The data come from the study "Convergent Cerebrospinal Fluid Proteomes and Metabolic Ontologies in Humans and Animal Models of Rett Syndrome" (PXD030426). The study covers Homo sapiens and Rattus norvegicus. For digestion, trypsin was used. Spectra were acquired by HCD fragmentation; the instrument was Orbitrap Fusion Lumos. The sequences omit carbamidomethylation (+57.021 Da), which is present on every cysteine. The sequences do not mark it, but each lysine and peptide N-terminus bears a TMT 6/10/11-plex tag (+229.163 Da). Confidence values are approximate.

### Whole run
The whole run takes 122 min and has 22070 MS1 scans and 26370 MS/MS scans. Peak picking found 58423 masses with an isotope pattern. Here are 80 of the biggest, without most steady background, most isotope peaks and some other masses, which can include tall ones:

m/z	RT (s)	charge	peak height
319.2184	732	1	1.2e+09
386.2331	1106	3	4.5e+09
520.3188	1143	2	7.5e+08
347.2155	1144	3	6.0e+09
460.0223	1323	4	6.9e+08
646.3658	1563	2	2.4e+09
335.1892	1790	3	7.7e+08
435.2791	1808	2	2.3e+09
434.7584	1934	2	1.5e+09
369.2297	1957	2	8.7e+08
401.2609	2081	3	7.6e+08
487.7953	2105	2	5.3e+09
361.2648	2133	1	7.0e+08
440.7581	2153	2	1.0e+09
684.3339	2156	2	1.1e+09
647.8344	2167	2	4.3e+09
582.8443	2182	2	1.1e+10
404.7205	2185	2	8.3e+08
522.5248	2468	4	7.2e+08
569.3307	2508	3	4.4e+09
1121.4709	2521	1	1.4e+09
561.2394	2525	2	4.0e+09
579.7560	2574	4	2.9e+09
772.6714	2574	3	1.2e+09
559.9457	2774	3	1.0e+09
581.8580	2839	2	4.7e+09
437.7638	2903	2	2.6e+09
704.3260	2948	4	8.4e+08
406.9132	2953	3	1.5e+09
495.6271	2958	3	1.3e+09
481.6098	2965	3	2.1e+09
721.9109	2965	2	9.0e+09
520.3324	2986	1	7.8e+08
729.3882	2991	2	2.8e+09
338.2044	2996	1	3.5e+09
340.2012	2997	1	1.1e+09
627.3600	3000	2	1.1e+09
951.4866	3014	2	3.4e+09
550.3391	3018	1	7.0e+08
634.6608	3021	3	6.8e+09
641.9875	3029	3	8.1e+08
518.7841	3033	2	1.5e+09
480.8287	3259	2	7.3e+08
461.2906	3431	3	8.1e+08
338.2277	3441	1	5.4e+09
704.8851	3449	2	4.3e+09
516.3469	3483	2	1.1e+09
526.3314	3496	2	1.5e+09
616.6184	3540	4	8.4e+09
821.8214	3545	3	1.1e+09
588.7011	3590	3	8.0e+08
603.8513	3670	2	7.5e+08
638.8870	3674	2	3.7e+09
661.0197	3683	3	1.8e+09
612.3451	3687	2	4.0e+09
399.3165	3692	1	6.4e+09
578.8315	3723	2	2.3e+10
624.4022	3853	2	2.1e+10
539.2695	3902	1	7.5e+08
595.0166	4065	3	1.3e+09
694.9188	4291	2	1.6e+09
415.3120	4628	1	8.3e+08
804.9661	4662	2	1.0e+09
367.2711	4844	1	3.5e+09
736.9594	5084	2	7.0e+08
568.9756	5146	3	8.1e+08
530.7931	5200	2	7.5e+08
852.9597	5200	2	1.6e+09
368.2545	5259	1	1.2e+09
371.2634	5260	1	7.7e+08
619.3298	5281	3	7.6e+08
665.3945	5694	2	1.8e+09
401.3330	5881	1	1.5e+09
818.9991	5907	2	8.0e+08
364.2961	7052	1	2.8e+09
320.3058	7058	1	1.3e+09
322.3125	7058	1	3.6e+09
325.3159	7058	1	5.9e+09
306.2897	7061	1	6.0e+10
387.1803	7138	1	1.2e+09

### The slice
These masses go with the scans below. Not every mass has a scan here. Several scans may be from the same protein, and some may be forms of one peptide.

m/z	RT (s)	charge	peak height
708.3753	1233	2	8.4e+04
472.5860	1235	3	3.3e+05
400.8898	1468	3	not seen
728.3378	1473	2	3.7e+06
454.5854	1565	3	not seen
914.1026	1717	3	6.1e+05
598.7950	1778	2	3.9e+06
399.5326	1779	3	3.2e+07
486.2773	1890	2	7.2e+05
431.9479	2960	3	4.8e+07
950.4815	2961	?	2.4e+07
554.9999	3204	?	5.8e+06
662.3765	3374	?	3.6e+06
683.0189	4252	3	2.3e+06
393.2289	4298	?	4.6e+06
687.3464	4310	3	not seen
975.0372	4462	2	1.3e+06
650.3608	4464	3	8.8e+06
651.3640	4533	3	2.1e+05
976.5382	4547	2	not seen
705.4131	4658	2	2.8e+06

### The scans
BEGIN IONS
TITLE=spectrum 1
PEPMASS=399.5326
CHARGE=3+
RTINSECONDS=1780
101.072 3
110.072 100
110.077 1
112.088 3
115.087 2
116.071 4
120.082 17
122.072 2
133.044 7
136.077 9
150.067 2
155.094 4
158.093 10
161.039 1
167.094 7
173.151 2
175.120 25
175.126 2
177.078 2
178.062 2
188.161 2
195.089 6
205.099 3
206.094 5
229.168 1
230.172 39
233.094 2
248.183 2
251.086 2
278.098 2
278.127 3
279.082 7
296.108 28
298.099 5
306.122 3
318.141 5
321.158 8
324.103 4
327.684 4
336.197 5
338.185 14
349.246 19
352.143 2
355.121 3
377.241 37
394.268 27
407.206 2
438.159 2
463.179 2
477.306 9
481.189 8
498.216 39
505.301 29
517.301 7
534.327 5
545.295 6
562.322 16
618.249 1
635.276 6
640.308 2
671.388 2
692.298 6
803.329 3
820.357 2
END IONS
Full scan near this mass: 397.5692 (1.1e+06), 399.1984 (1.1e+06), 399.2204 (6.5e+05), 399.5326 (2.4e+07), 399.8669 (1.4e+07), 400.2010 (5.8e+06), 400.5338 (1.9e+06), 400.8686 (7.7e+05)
Top candidate: FQGHCYR [99%]
Protein: Neurocan core protein (NCAN, O14594, Homo sapiens) (or a close relative)
Peak annotations: y1+ = 175.120, y2+ = 338.185, y3+ = 498.216, y4+ = 635.276, y4++ = 318.141, y5+ = 692.298, y6+ = 820.357, b1+ = 377.241, b2+ = 505.301, b3+ = 562.322, y1-NH3+ = 158.093, y2-NH3+ = 321.158, y3-NH3+ = 481.189, y4-NH3+ = 618.249, y6-NH3+ = 803.329, b3-NH3+ = 545.295, a1+ = 349.246, a2+ = 477.306, a3+ = 534.327, internal-GH-CO = 167.094, internal-GH = 195.089, internal-CY-CO = 296.108, internal-HC = 298.099, internal-CY = 324.103, internal-GHC = 355.121, imm(Q) = 101.072, imm(H) = 110.072, imm(R-NH3) = 112.088, imm(F) = 120.082, imm(C(cam)) = 133.044, imm(Y) = 136.077, cleaved tag = 230.172

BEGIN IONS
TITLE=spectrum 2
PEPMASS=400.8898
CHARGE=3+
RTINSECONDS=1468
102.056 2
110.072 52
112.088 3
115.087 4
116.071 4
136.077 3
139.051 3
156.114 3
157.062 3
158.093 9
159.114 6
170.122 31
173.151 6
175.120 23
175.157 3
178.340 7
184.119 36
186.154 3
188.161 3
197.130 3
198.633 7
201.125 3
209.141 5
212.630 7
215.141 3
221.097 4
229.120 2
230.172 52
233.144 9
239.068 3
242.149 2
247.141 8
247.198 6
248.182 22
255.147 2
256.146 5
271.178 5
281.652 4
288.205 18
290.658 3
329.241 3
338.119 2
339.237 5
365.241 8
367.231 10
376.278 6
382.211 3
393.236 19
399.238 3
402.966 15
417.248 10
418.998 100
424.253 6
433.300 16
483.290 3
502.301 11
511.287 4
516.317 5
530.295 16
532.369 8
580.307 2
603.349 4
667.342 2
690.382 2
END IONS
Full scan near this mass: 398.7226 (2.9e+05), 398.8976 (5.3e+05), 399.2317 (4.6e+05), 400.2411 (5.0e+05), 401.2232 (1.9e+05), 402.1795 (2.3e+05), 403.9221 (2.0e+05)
Top candidate: HGSSSVELR [99%]
Protein: Filaggrin-2 (FLG2, Q5D862, Homo sapiens)
Peak annotations: y1+ = 175.120, y2+ = 288.205, y3+ = 417.248, y4+ = 516.317, y5+ = 603.349, y6+ = 690.382, b1+ = 367.231, b1++ = 184.119, b2+ = 424.253, b2++ = 212.630, b3+ = 511.287, b3++ = 256.146, y1-NH3+ = 158.093, y2-NH3+ = 271.178, y3-H2O+ = 399.238, b3-H2O++ = 247.141, b4-H2O+ = 580.307, b4-H2O++ = 290.658, b5-H2O+ = 667.342, a1+ = 339.237, a3+ = 483.290, imm(E) = 102.056, imm(H) = 110.072, imm(R-NH3) = 112.088, cleaved tag = 230.172

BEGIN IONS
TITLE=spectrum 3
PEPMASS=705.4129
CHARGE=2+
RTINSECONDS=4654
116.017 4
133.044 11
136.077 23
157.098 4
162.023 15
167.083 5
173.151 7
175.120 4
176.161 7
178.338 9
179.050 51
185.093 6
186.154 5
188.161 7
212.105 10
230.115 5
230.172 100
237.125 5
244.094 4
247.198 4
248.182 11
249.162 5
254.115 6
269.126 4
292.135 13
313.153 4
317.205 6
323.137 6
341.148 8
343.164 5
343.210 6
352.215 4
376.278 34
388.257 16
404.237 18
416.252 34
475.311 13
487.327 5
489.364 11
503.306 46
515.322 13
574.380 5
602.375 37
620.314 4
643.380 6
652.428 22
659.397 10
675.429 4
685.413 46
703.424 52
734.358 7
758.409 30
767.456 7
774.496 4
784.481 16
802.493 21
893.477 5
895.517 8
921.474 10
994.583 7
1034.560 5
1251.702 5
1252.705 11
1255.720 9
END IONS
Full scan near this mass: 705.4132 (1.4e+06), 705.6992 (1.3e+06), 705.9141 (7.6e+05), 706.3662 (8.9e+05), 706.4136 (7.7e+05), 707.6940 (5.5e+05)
Top candidate: WVQDYIK [50%]; or WVQDYLK [50%]
Protein: C-C motif chemokine 14 (CCL14, Q16627, Homo sapiens)
Peak annotations (top candidate): y1+ = 376.278, y2+ = 489.364, y3+ = 652.428, y4+ = 767.456, y5+ = 895.517, y6+ = 994.583, b1+ = 416.252, b2+ = 515.322, b3+ = 643.380, b4+ = 758.409, b5+ = 921.474, b6+ = 1034.560, a1+ = 388.257, a2+ = 487.327, a5+ = 893.477, internal-VQD = 343.164, imm(Y) = 136.077, cleaved tag = 230.172

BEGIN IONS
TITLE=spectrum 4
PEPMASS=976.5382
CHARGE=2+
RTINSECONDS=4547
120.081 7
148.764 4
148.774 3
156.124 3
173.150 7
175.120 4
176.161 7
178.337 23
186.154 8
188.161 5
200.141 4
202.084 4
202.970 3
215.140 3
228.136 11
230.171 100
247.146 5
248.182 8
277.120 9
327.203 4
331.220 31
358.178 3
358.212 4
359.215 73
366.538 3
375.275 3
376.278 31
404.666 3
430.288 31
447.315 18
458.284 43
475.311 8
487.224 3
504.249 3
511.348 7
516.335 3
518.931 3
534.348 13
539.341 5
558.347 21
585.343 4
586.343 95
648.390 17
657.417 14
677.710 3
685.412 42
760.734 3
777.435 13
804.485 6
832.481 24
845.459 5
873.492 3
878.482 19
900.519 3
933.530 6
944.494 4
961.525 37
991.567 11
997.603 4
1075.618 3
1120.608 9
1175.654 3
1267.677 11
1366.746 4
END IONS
Top candidate: EVQVFEITENSAK [99%]
Protein: Collagen alpha-3(VI) chain (COL6A3, P12111, Homo sapiens)
Peak annotations: y1+ = 376.278, y2+ = 447.315, y3+ = 534.348, y4+ = 648.390, y5+ = 777.435, y6+ = 878.482, y7+ = 991.567, y8+ = 1120.608, y9+ = 1267.677, y10+ = 1366.746, b1+ = 359.215, b2+ = 458.284, b3+ = 586.343, b4+ = 685.412, b5+ = 832.481, b6+ = 961.525, b8+ = 1175.654, y3-H2O+ = 516.335, b6-NH3+ = 944.494, a1+ = 331.220, a2+ = 430.288, a3+ = 558.347, a4+ = 657.417, a5+ = 804.485, a6+ = 933.530, internal-VQ-CO = 200.141, internal-NS = 202.084, internal-IT = 215.140, internal-VQ = 228.136, internal-VF = 247.146, internal-FE = 277.120, internal-VQV = 327.203, internal-QVFE = 504.249, imm(F) = 120.081, cleaved tag = 230.171

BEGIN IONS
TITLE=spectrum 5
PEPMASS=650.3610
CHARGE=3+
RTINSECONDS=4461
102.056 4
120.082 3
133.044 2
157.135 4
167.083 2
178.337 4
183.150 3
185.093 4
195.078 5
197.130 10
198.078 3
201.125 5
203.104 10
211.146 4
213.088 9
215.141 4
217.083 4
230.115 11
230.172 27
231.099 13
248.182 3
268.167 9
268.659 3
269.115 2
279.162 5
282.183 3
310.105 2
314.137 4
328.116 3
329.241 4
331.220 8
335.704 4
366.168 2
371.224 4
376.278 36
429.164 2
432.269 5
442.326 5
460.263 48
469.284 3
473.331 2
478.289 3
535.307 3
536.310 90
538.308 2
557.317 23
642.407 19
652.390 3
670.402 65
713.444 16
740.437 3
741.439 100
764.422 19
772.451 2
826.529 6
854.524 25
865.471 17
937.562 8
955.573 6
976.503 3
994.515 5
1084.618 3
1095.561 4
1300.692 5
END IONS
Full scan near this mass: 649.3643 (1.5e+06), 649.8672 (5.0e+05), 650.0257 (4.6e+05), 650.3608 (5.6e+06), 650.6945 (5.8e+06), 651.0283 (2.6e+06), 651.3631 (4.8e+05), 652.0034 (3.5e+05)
Top candidate: TEPLALTETDICK [99%]
Protein: Collagen alpha-3(VI) chain (COL6A3, P12111, Homo sapiens)
Peak annotations: y1+ = 376.278, y2+ = 536.310, y2++ = 268.659, y4+ = 764.422, y5+ = 865.471, y6+ = 994.515, y7+ = 1095.561, b1+ = 331.220, b2+ = 460.263, b3+ = 557.317, b4+ = 670.402, b5+ = 741.439, b6+ = 854.524, b7+ = 955.573, b8+ = 1084.618, b10+ = 1300.692, y6-H2O+ = 976.503, b4-H2O+ = 652.390, b7-H2O+ = 937.562, a2+ = 432.269, a4+ = 642.407, a5+ = 713.444, a6+ = 826.529, internal-PL-CO = 183.150, internal-LT-H2O = 197.130, internal-TE-CO = 203.104, internal-PL = 211.146, internal-TE-H2O = 213.088, internal-LT = 215.141, internal-TD = 217.083, internal-TE = 231.099, internal-PLA = 282.183, imm(E) = 102.056, imm(C(cam)) = 133.044, cleaved tag = 230.172

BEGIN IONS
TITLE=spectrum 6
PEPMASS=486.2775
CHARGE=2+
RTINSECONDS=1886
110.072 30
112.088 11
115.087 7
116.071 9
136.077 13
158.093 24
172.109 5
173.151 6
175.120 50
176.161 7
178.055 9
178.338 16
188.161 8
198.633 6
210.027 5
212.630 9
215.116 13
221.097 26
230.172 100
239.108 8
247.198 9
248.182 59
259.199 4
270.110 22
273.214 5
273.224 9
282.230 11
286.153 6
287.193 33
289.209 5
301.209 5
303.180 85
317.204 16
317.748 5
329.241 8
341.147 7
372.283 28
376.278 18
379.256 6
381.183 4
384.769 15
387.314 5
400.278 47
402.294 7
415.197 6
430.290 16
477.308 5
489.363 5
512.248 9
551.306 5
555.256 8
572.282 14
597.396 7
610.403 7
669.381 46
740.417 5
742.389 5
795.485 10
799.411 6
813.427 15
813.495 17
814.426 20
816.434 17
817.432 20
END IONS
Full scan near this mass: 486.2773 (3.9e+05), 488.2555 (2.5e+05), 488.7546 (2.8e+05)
Top candidate: GLPGDAGR [90%]
Protein: Collagen alpha-2(IV) chain (COL4A2, P08572, Homo sapiens)
Peak annotations: y1+ = 175.120, y3+ = 303.180, y6+ = 572.282, b1+ = 287.193, b2+ = 400.278, b5+ = 669.381, b6+ = 740.417, y1-NH3+ = 158.093, y2-NH3+ = 215.116, y3-NH3+ = 286.153, y6-NH3+ = 555.256, a1+ = 259.199, a2+ = 372.283, internal-PGD = 270.110, internal-PGDA = 341.147, imm(R-NH3) = 112.088, cleaved tag = 230.172

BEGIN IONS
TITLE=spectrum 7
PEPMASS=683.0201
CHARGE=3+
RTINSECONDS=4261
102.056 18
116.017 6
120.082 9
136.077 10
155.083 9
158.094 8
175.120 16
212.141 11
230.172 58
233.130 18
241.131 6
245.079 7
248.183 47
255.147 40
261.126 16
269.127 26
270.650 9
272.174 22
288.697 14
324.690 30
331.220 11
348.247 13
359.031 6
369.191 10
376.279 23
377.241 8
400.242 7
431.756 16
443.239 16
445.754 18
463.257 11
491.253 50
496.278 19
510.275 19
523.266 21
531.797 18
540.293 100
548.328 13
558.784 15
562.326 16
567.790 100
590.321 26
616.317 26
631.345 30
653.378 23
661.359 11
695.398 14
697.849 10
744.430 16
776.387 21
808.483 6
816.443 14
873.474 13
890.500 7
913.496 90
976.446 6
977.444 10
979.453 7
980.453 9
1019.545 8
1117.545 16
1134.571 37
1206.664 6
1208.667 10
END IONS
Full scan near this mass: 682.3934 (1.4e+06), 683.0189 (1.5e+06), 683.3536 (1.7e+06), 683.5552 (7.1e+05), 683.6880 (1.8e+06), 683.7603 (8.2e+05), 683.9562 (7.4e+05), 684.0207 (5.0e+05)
Top candidate: FRDLEEDPYLPGNPR [99%]
Protein: Iduronate 2-sulfatase (IDS, P22304, Homo sapiens)
Peak annotations: y1+ = 175.120, y2+ = 272.174, y4+ = 443.239, y5+ = 540.293, y5++ = 270.650, y6+ = 653.378, y7+ = 816.443, y8+ = 913.496, b1+ = 377.241, b3++ = 324.690, b5+ = 890.500, b5++ = 445.754, b6+ = 1019.545, b6++ = 510.275, b7+ = 1134.571, b7++ = 567.790, b8++ = 616.317, b9++ = 697.849, y1-NH3+ = 158.094, y2-NH3+ = 255.147, y3-NH3+ = 369.191, y5-NH3+ = 523.266, b3-NH3+ = 631.345, b4-NH3+ = 744.430, b5-NH3+ = 873.474, b7-NH3+ = 1117.545, b7-H2O++ = 558.784, internal-PG = 155.083, internal-PY-CO = 233.130, internal-ED = 245.079, internal-PY = 261.126, internal-PGN = 269.127, imm(E) = 102.056, imm(F) = 120.082, imm(Y) = 136.077, cleaved tag = 230.172

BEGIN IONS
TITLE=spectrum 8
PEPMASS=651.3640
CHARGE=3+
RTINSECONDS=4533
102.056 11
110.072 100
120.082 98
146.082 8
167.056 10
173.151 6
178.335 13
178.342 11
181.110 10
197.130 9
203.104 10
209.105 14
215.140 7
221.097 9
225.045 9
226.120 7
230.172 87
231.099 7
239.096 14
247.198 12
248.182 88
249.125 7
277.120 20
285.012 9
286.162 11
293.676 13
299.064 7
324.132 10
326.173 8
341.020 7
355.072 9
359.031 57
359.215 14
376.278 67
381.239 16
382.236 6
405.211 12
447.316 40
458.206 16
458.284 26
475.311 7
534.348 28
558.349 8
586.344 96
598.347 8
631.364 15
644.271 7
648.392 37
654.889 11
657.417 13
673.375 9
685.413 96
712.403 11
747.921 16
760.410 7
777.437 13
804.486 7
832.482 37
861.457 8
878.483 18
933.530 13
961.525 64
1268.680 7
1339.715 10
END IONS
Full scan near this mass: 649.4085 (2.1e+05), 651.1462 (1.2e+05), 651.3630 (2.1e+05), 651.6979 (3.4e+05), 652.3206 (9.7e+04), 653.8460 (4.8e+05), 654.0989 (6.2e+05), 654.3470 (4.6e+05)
Same neutral mass as scan 4, at another charge and at about the same time. The peaks in common include that scan's b5+, b6+, y1+, y2+, y3+, y4+, y5+ and y6+.
Top candidate: EVQVFEITENSAK [99%]
Protein: Collagen alpha-3(VI) chain (COL6A3, P12111, Homo sapiens)
Peak annotations: y1+ = 376.278, y2+ = 447.316, y3+ = 534.348, y4+ = 648.392, y5+ = 777.437, y6+ = 878.483, b1+ = 359.215, b2+ = 458.284, b3+ = 586.344, b4+ = 685.413, b5+ = 832.482, b6+ = 961.525, y4-NH3+ = 631.364, y5-NH3+ = 760.410, y6-NH3+ = 861.457, a3+ = 558.349, a4+ = 657.417, a5+ = 804.486, a6+ = 933.530, internal-IT-H2O = 197.130, internal-TE-CO = 203.104, internal-IT = 215.140, internal-TE = 231.099, internal-FE-CO = 249.125, internal-FE = 277.120, imm(E) = 102.056, imm(F) = 120.082, cleaved tag = 230.172

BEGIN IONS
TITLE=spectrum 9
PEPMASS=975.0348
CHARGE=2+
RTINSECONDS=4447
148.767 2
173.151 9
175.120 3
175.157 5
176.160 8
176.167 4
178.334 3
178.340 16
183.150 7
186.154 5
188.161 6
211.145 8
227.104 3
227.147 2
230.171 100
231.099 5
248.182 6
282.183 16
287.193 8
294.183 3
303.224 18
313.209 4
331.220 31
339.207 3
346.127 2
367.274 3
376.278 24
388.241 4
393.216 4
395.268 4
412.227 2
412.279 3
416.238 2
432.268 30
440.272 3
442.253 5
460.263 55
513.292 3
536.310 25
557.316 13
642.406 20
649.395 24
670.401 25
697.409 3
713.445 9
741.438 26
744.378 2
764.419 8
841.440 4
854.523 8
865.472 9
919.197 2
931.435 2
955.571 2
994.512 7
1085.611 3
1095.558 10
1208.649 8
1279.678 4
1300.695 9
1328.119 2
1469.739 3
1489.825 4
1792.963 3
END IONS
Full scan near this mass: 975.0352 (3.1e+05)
Same neutral mass as scan 5, at another charge and at about the same time. Shared peaks include that scan's b7+, b10+, y1+, y2+, y4+, y5+, y6+ and y7+.
Top candidate: TEPLALTETDICK [99%]
Protein: Collagen alpha-3(VI) chain (COL6A3, P12111, Homo sapiens)
Peak annotations: y1+ = 376.278, y2+ = 536.310, y3+ = 649.395, y4+ = 764.419, y5+ = 865.472, y6+ = 994.512, y7+ = 1095.558, y8+ = 1208.649, y9+ = 1279.678, y11+ = 1489.825, b1+ = 331.220, b2+ = 460.263, b3+ = 557.316, b4+ = 670.401, b5+ = 741.438, b6+ = 854.523, b7+ = 955.571, b10+ = 1300.695, b2-H2O+ = 442.253, a1+ = 303.224, a2+ = 432.268, a4+ = 642.406, a5+ = 713.445, internal-PL-CO = 183.150, internal-PL = 211.145, internal-EP = 227.104, internal-TE = 231.099, internal-PLA = 282.183, internal-ETD = 346.127, internal-PLAL = 395.268, cleaved tag = 230.171

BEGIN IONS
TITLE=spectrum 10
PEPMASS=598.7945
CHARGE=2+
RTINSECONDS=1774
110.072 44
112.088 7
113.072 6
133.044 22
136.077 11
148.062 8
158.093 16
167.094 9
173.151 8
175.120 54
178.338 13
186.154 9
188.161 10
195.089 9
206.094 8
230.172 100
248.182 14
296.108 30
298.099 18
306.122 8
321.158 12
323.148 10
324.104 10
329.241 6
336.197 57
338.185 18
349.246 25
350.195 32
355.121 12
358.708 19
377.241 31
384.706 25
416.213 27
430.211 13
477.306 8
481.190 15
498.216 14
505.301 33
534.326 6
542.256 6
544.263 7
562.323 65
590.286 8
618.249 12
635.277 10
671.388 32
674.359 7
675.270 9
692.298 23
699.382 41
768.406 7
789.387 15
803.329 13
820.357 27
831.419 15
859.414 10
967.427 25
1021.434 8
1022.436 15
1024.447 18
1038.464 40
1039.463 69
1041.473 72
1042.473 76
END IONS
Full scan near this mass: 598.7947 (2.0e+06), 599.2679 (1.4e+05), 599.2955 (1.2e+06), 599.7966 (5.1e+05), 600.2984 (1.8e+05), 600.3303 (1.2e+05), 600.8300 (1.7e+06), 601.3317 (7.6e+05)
The same neutral mass as scan 1, at another charge and at about the same time. Shared peaks include that scan's b2+, b3+, y1+, y2+, y3+, y4+, y5+ and y6+.
Top candidate: FQGHCYR [99%]
Protein: Neurocan core protein (NCAN, O14594, Homo sapiens) (or a close relative)
Peak annotations: y1+ = 175.120, y2+ = 338.185, y3+ = 498.216, y4+ = 635.277, y5+ = 692.298, y6+ = 820.357, b1+ = 377.241, b2+ = 505.301, b3+ = 562.323, b4+ = 699.382, b4++ = 350.195, b5+ = 859.414, b5++ = 430.211, y1-NH3+ = 158.093, y2-NH3+ = 321.158, y3-NH3+ = 481.190, y4-NH3+ = 618.249, y5-NH3+ = 675.270, y6-NH3+ = 803.329, a1+ = 349.246, a2+ = 477.306, a3+ = 534.326, a4+ = 671.388, a5+ = 831.419, precursor-NH3++ = 590.286, internal-QGH = 323.148, internal-GHC = 355.121, imm(H) = 110.072, imm(R-NH3) = 112.088, imm(C(cam)) = 133.044, imm(Y) = 136.077, cleaved tag = 230.172

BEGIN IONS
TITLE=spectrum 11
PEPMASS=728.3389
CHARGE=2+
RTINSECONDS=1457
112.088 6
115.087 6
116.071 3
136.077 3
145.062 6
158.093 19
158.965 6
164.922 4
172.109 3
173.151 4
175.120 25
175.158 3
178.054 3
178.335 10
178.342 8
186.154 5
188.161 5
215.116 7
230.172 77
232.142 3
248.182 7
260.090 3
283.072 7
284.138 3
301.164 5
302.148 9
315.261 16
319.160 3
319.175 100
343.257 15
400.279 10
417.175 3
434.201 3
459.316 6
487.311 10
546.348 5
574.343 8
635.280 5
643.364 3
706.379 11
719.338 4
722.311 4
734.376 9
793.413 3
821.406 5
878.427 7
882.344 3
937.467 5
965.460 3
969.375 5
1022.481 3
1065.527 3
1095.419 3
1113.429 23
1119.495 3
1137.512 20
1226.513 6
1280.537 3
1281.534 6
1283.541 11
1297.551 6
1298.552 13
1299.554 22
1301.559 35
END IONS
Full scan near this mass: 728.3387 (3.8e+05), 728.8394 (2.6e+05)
Top candidate: LGSSCSGSGDSGR [99%]
Protein: Filaggrin-2 (FLG2, Q5D862, Homo sapiens)
Peak annotations: y1+ = 175.120, y2+ = 232.142, y3+ = 319.175, y4+ = 434.201, y7+ = 635.280, y8+ = 722.311, y9+ = 882.344, y10+ = 969.375, y12+ = 1113.429, b1+ = 343.257, b2+ = 400.279, b3+ = 487.311, b4+ = 574.343, b5+ = 734.376, b6+ = 821.406, b7+ = 878.427, b8+ = 965.460, b9+ = 1022.481, b10+ = 1137.512, y1-NH3+ = 158.093, y2-NH3+ = 215.116, y3-H2O+ = 301.164, y3-NH3+ = 302.148, y4-NH3+ = 417.175, y12-H2O+ = 1095.419, b10-H2O+ = 1119.495, a1+ = 315.261, a3+ = 459.316, a4+ = 546.348, a5+ = 706.379, a6+ = 793.413, a8+ = 937.467, precursor-H2O++ = 719.338, internal-GS = 145.062, internal-SGD = 260.090, imm(R-NH3) = 112.088, cleaved tag = 230.172

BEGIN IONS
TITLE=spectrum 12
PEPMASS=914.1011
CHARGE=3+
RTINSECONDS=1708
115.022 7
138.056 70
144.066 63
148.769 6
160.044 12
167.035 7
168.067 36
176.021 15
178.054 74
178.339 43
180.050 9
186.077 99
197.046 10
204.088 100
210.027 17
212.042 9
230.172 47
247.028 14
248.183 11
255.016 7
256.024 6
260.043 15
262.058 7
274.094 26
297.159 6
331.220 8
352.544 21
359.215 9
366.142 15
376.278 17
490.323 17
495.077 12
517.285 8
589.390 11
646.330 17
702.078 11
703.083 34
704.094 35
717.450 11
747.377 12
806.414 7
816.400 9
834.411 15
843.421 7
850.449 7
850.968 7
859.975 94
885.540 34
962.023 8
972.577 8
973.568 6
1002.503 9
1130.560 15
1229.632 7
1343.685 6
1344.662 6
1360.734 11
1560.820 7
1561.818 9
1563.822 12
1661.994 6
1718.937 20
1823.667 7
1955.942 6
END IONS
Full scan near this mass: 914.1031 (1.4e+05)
Top candidate: ETGETSPAQVNK and O-linked sugar of composition HexNAc2Hex2NeuAc1 (+1021.360 Da), position not fixed by the fragments [90%]
Protein: Neurocan core protein (NCAN, O14594, Homo sapiens)
Peak annotations: y1+ = 376.278, y2+ = 490.323, y3+ = 589.390, y4+ = 717.450, y6+ = 885.540, y7+ = 972.577, y11+ = 1360.734, b1+ = 359.215, b3+ = 517.285, b4+ = 646.330, b5+ = 747.377, b6+ = 834.411, b8+ = 1002.503, b9+ = 1130.560, b10+ = 1229.632, b11+ = 1343.685, b6-H2O+ = 816.400, a1+ = 331.220, a6+ = 806.414, oxonium HexNAc fragment = 138.056, oxonium HexNAc fragment = 144.066, oxonium HexNAc-2H2O = 168.067, oxonium HexNAc-H2O = 186.077, oxonium HexNAc = 204.088, oxonium NeuAc-H2O = 274.094, oxonium HexHexNAc = 366.142, Y0++ = 859.975, Y0+ = 1718.937, internal-PAQ = 297.159, cleaved tag = 230.172

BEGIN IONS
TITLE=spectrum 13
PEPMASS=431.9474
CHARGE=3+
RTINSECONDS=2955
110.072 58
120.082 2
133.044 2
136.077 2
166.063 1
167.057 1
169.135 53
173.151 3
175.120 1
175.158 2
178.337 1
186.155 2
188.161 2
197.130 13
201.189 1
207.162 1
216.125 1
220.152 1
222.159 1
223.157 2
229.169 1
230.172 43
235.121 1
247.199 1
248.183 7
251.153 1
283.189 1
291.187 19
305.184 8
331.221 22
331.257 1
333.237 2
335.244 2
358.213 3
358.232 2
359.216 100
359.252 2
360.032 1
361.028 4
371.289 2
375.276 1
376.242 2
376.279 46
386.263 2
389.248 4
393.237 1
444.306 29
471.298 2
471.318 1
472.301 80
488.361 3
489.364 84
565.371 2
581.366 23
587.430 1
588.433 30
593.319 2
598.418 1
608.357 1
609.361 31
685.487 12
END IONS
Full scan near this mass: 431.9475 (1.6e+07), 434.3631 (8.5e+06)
Top candidate: ELHPVLK [99%]
Protein: Filaggrin-2 (FLG2, Q5D862, Homo sapiens)
Peak annotations: y1+ = 376.279, y2+ = 489.364, y3+ = 588.433, y4+ = 685.487, y4+++ = 229.169, b1+ = 359.216, b2+ = 472.301, b3+ = 609.361, b3++ = 305.184, y1-NH3+ = 359.252, a1+ = 331.221, a2+ = 444.306, a3+ = 581.366, internal-PV-CO = 169.135, internal-PV = 197.130, internal-LH-CO = 223.157, internal-HP = 235.121, internal-LH = 251.153, imm(H) = 110.072, cleaved tag = 230.172

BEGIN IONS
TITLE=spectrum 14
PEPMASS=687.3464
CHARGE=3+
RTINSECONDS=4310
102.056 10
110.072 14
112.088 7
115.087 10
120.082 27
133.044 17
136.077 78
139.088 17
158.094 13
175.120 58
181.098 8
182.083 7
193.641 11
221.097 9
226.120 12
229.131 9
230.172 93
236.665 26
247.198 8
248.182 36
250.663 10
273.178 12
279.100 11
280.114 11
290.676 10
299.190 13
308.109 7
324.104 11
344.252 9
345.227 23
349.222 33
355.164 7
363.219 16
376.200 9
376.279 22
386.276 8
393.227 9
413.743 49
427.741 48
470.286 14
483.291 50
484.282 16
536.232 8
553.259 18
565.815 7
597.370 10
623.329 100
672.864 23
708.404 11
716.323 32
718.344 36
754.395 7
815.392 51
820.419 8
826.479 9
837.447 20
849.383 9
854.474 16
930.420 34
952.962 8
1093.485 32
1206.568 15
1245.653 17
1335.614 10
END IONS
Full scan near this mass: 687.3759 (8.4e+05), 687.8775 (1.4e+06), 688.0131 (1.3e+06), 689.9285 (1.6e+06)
Top candidate: RNPQELYDVYCFAR [99%]
Protein: Neurocan core protein (NCAN, O14594, Homo sapiens)
Peak annotations: y1+ = 175.120, y3+ = 393.227, y4+ = 553.259, y5+ = 716.323, y6+ = 815.392, y7+ = 930.420, y8+ = 1093.485, y9+ = 1206.568, y10+ = 1335.614, b1+ = 386.276, b1++ = 193.641, b2++ = 250.663, b3+ = 597.370, b3++ = 299.190, b4++ = 363.219, b5+ = 854.474, b5++ = 427.741, b6++ = 484.282, b7++ = 565.815, b8+ = 1245.653, b8++ = 623.329, b9++ = 672.864, b10++ = 754.395, y1-NH3+ = 158.094, y2-NH3+ = 229.131, y3-NH3+ = 376.200, y4-NH3+ = 536.232, b2-NH3+ = 483.291, b3-NH3++ = 290.676, b4-NH3+ = 708.404, b5-NH3+ = 837.447, a5+ = 826.479, internal-PQ = 226.120, internal-YD = 279.100, internal-CF-CO = 280.114, internal-CF = 308.109, internal-YC = 324.104, internal-PQE = 355.164, imm(E) = 102.056, imm(R-NH3) = 112.088, imm(F) = 120.082, imm(C(cam)) = 133.044, imm(Y) = 136.077, cleaved tag = 230.172

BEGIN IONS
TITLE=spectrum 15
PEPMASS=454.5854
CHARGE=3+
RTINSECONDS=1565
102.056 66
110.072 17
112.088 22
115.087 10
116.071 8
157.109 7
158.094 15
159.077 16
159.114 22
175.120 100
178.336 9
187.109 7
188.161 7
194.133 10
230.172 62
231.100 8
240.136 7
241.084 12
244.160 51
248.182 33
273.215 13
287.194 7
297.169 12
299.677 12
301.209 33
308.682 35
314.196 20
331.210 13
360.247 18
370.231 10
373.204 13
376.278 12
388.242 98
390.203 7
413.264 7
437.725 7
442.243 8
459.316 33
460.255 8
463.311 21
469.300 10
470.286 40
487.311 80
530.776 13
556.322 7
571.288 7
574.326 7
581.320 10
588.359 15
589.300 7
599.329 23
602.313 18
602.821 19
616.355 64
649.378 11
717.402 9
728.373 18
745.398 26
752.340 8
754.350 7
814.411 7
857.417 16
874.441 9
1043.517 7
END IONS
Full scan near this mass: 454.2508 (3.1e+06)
Top candidate: GLSEEPTSRR selected as M+1 [65%]
Peak annotations: y1+ = 175.120, y5++ = 308.682, y6++ = 373.204, y7+ = 874.441, y7++ = 437.725, b1+ = 287.194, b3+ = 487.311, b4+ = 616.355, b5+ = 745.398, y1-H2O+ = 157.109, y1-NH3+ = 158.094, y2-NH3+ = 314.196, y5-NH3+ = 599.329, y5-H2O++ = 299.677, y6-NH3+ = 728.373, y7-NH3+ = 857.417, b3-H2O+ = 469.300, a3+ = 459.316, a4+ = 588.359, a5+ = 717.402, internal-PTSR = 442.243, imm(E) = 102.056, imm(R-NH3) = 112.088, cleaved tag = 230.172

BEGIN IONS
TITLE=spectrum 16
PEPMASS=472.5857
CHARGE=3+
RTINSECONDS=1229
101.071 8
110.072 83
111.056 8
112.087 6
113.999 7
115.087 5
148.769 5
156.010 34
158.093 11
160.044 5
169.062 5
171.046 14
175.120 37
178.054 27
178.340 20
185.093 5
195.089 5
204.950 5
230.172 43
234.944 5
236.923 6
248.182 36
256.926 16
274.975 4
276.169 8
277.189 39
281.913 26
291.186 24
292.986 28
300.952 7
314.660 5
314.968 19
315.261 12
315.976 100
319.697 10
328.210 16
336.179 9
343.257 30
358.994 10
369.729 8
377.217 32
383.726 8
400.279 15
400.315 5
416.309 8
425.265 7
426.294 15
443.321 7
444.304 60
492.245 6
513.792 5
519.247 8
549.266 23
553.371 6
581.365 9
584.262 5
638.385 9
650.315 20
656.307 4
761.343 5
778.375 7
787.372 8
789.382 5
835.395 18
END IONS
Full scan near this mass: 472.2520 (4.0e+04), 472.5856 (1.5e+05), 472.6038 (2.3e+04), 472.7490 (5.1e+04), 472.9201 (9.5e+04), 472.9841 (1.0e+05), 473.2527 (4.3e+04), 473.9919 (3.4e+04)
Top candidate: ITHGQTGDTTR [99%]
Protein: Filaggrin-2 (FLG2, Q5D862, Homo sapiens)
Peak annotations: y1+ = 175.120, y2+ = 276.169, y3+ = 377.217, y4+ = 492.245, y5+ = 549.266, y6+ = 650.315, y7+ = 778.375, y8+ = 835.395, b1+ = 343.257, b2+ = 444.304, b3+ = 581.365, b3++ = 291.186, b4+ = 638.385, b4++ = 319.697, b5++ = 383.726, y1-NH3+ = 158.093, y7-NH3+ = 761.343, b2-H2O+ = 426.294, a1+ = 315.261, a2+ = 416.309, a3+ = 553.371, internal-HG = 195.089, imm(Q) = 101.071, imm(H) = 110.072, imm(R-NH3) = 112.087, cleaved tag = 230.172

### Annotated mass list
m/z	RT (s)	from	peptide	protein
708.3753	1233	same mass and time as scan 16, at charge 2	ITHGQTGDTTR	FLG2
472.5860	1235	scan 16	ITHGQTGDTTR	FLG2
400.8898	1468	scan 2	HGSSSVELR	FLG2
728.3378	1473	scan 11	LGSSCSGSGDSGR	FLG2
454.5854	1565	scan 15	GLSEEPTSRR selected as M+1 (uncertain)	-
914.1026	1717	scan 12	ETGETSPAQVNK and O-linked sugar of composition HexNAc2Hex2NeuAc1 (+1021.360 Da), position not fixed by the fragments	NCAN
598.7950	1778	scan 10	FQGHCYR	NCAN (or a close relative)
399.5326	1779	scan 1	FQGHCYR	NCAN (or a close relative)
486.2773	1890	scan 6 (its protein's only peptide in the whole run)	GLPGDAGR	COL4A2 (rests on one peptide)
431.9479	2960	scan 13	ELHPVLK	FLG2
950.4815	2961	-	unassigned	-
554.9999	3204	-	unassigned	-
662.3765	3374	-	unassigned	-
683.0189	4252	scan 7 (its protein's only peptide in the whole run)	FRDLEEDPYLPGNPR	IDS (rests on one peptide)
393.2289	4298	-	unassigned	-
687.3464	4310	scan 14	RNPQELYDVYCFAR	NCAN
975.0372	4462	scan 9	TEPLALTETDICK	COL6A3
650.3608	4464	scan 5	TEPLALTETDICK	COL6A3
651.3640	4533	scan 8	EVQVFEITENSAK	COL6A3
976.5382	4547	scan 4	EVQVFEITENSAK	COL6A3
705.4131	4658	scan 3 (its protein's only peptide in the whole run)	WVQDYIK (I or L uncertain)	CCL14 (rests on one peptide)

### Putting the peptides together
- Scans 1, 10, 12 and 14: 3 peptides of Neurocan core protein (NCAN, O14594, Homo sapiens). These scans cover residues 243-256, 707-718 and 1095-1101 of its 1321 residues. 1 of the peptides could also come from a close relative.
- Scans 2, 11, 13 and 16: 4 peptides of Filaggrin-2 (FLG2, Q5D862, Homo sapiens). These scans cover residues 40-46, 197-205, 263-275 and 1542-1552 of its 2391 residues.
- Scans 4, 5, 8 and 9: 2 peptides of Collagen alpha-3(VI) chain (COL6A3, P12111, Homo sapiens). These scans cover residues 2994-3006 and 3101-3113 of its 3177 residues.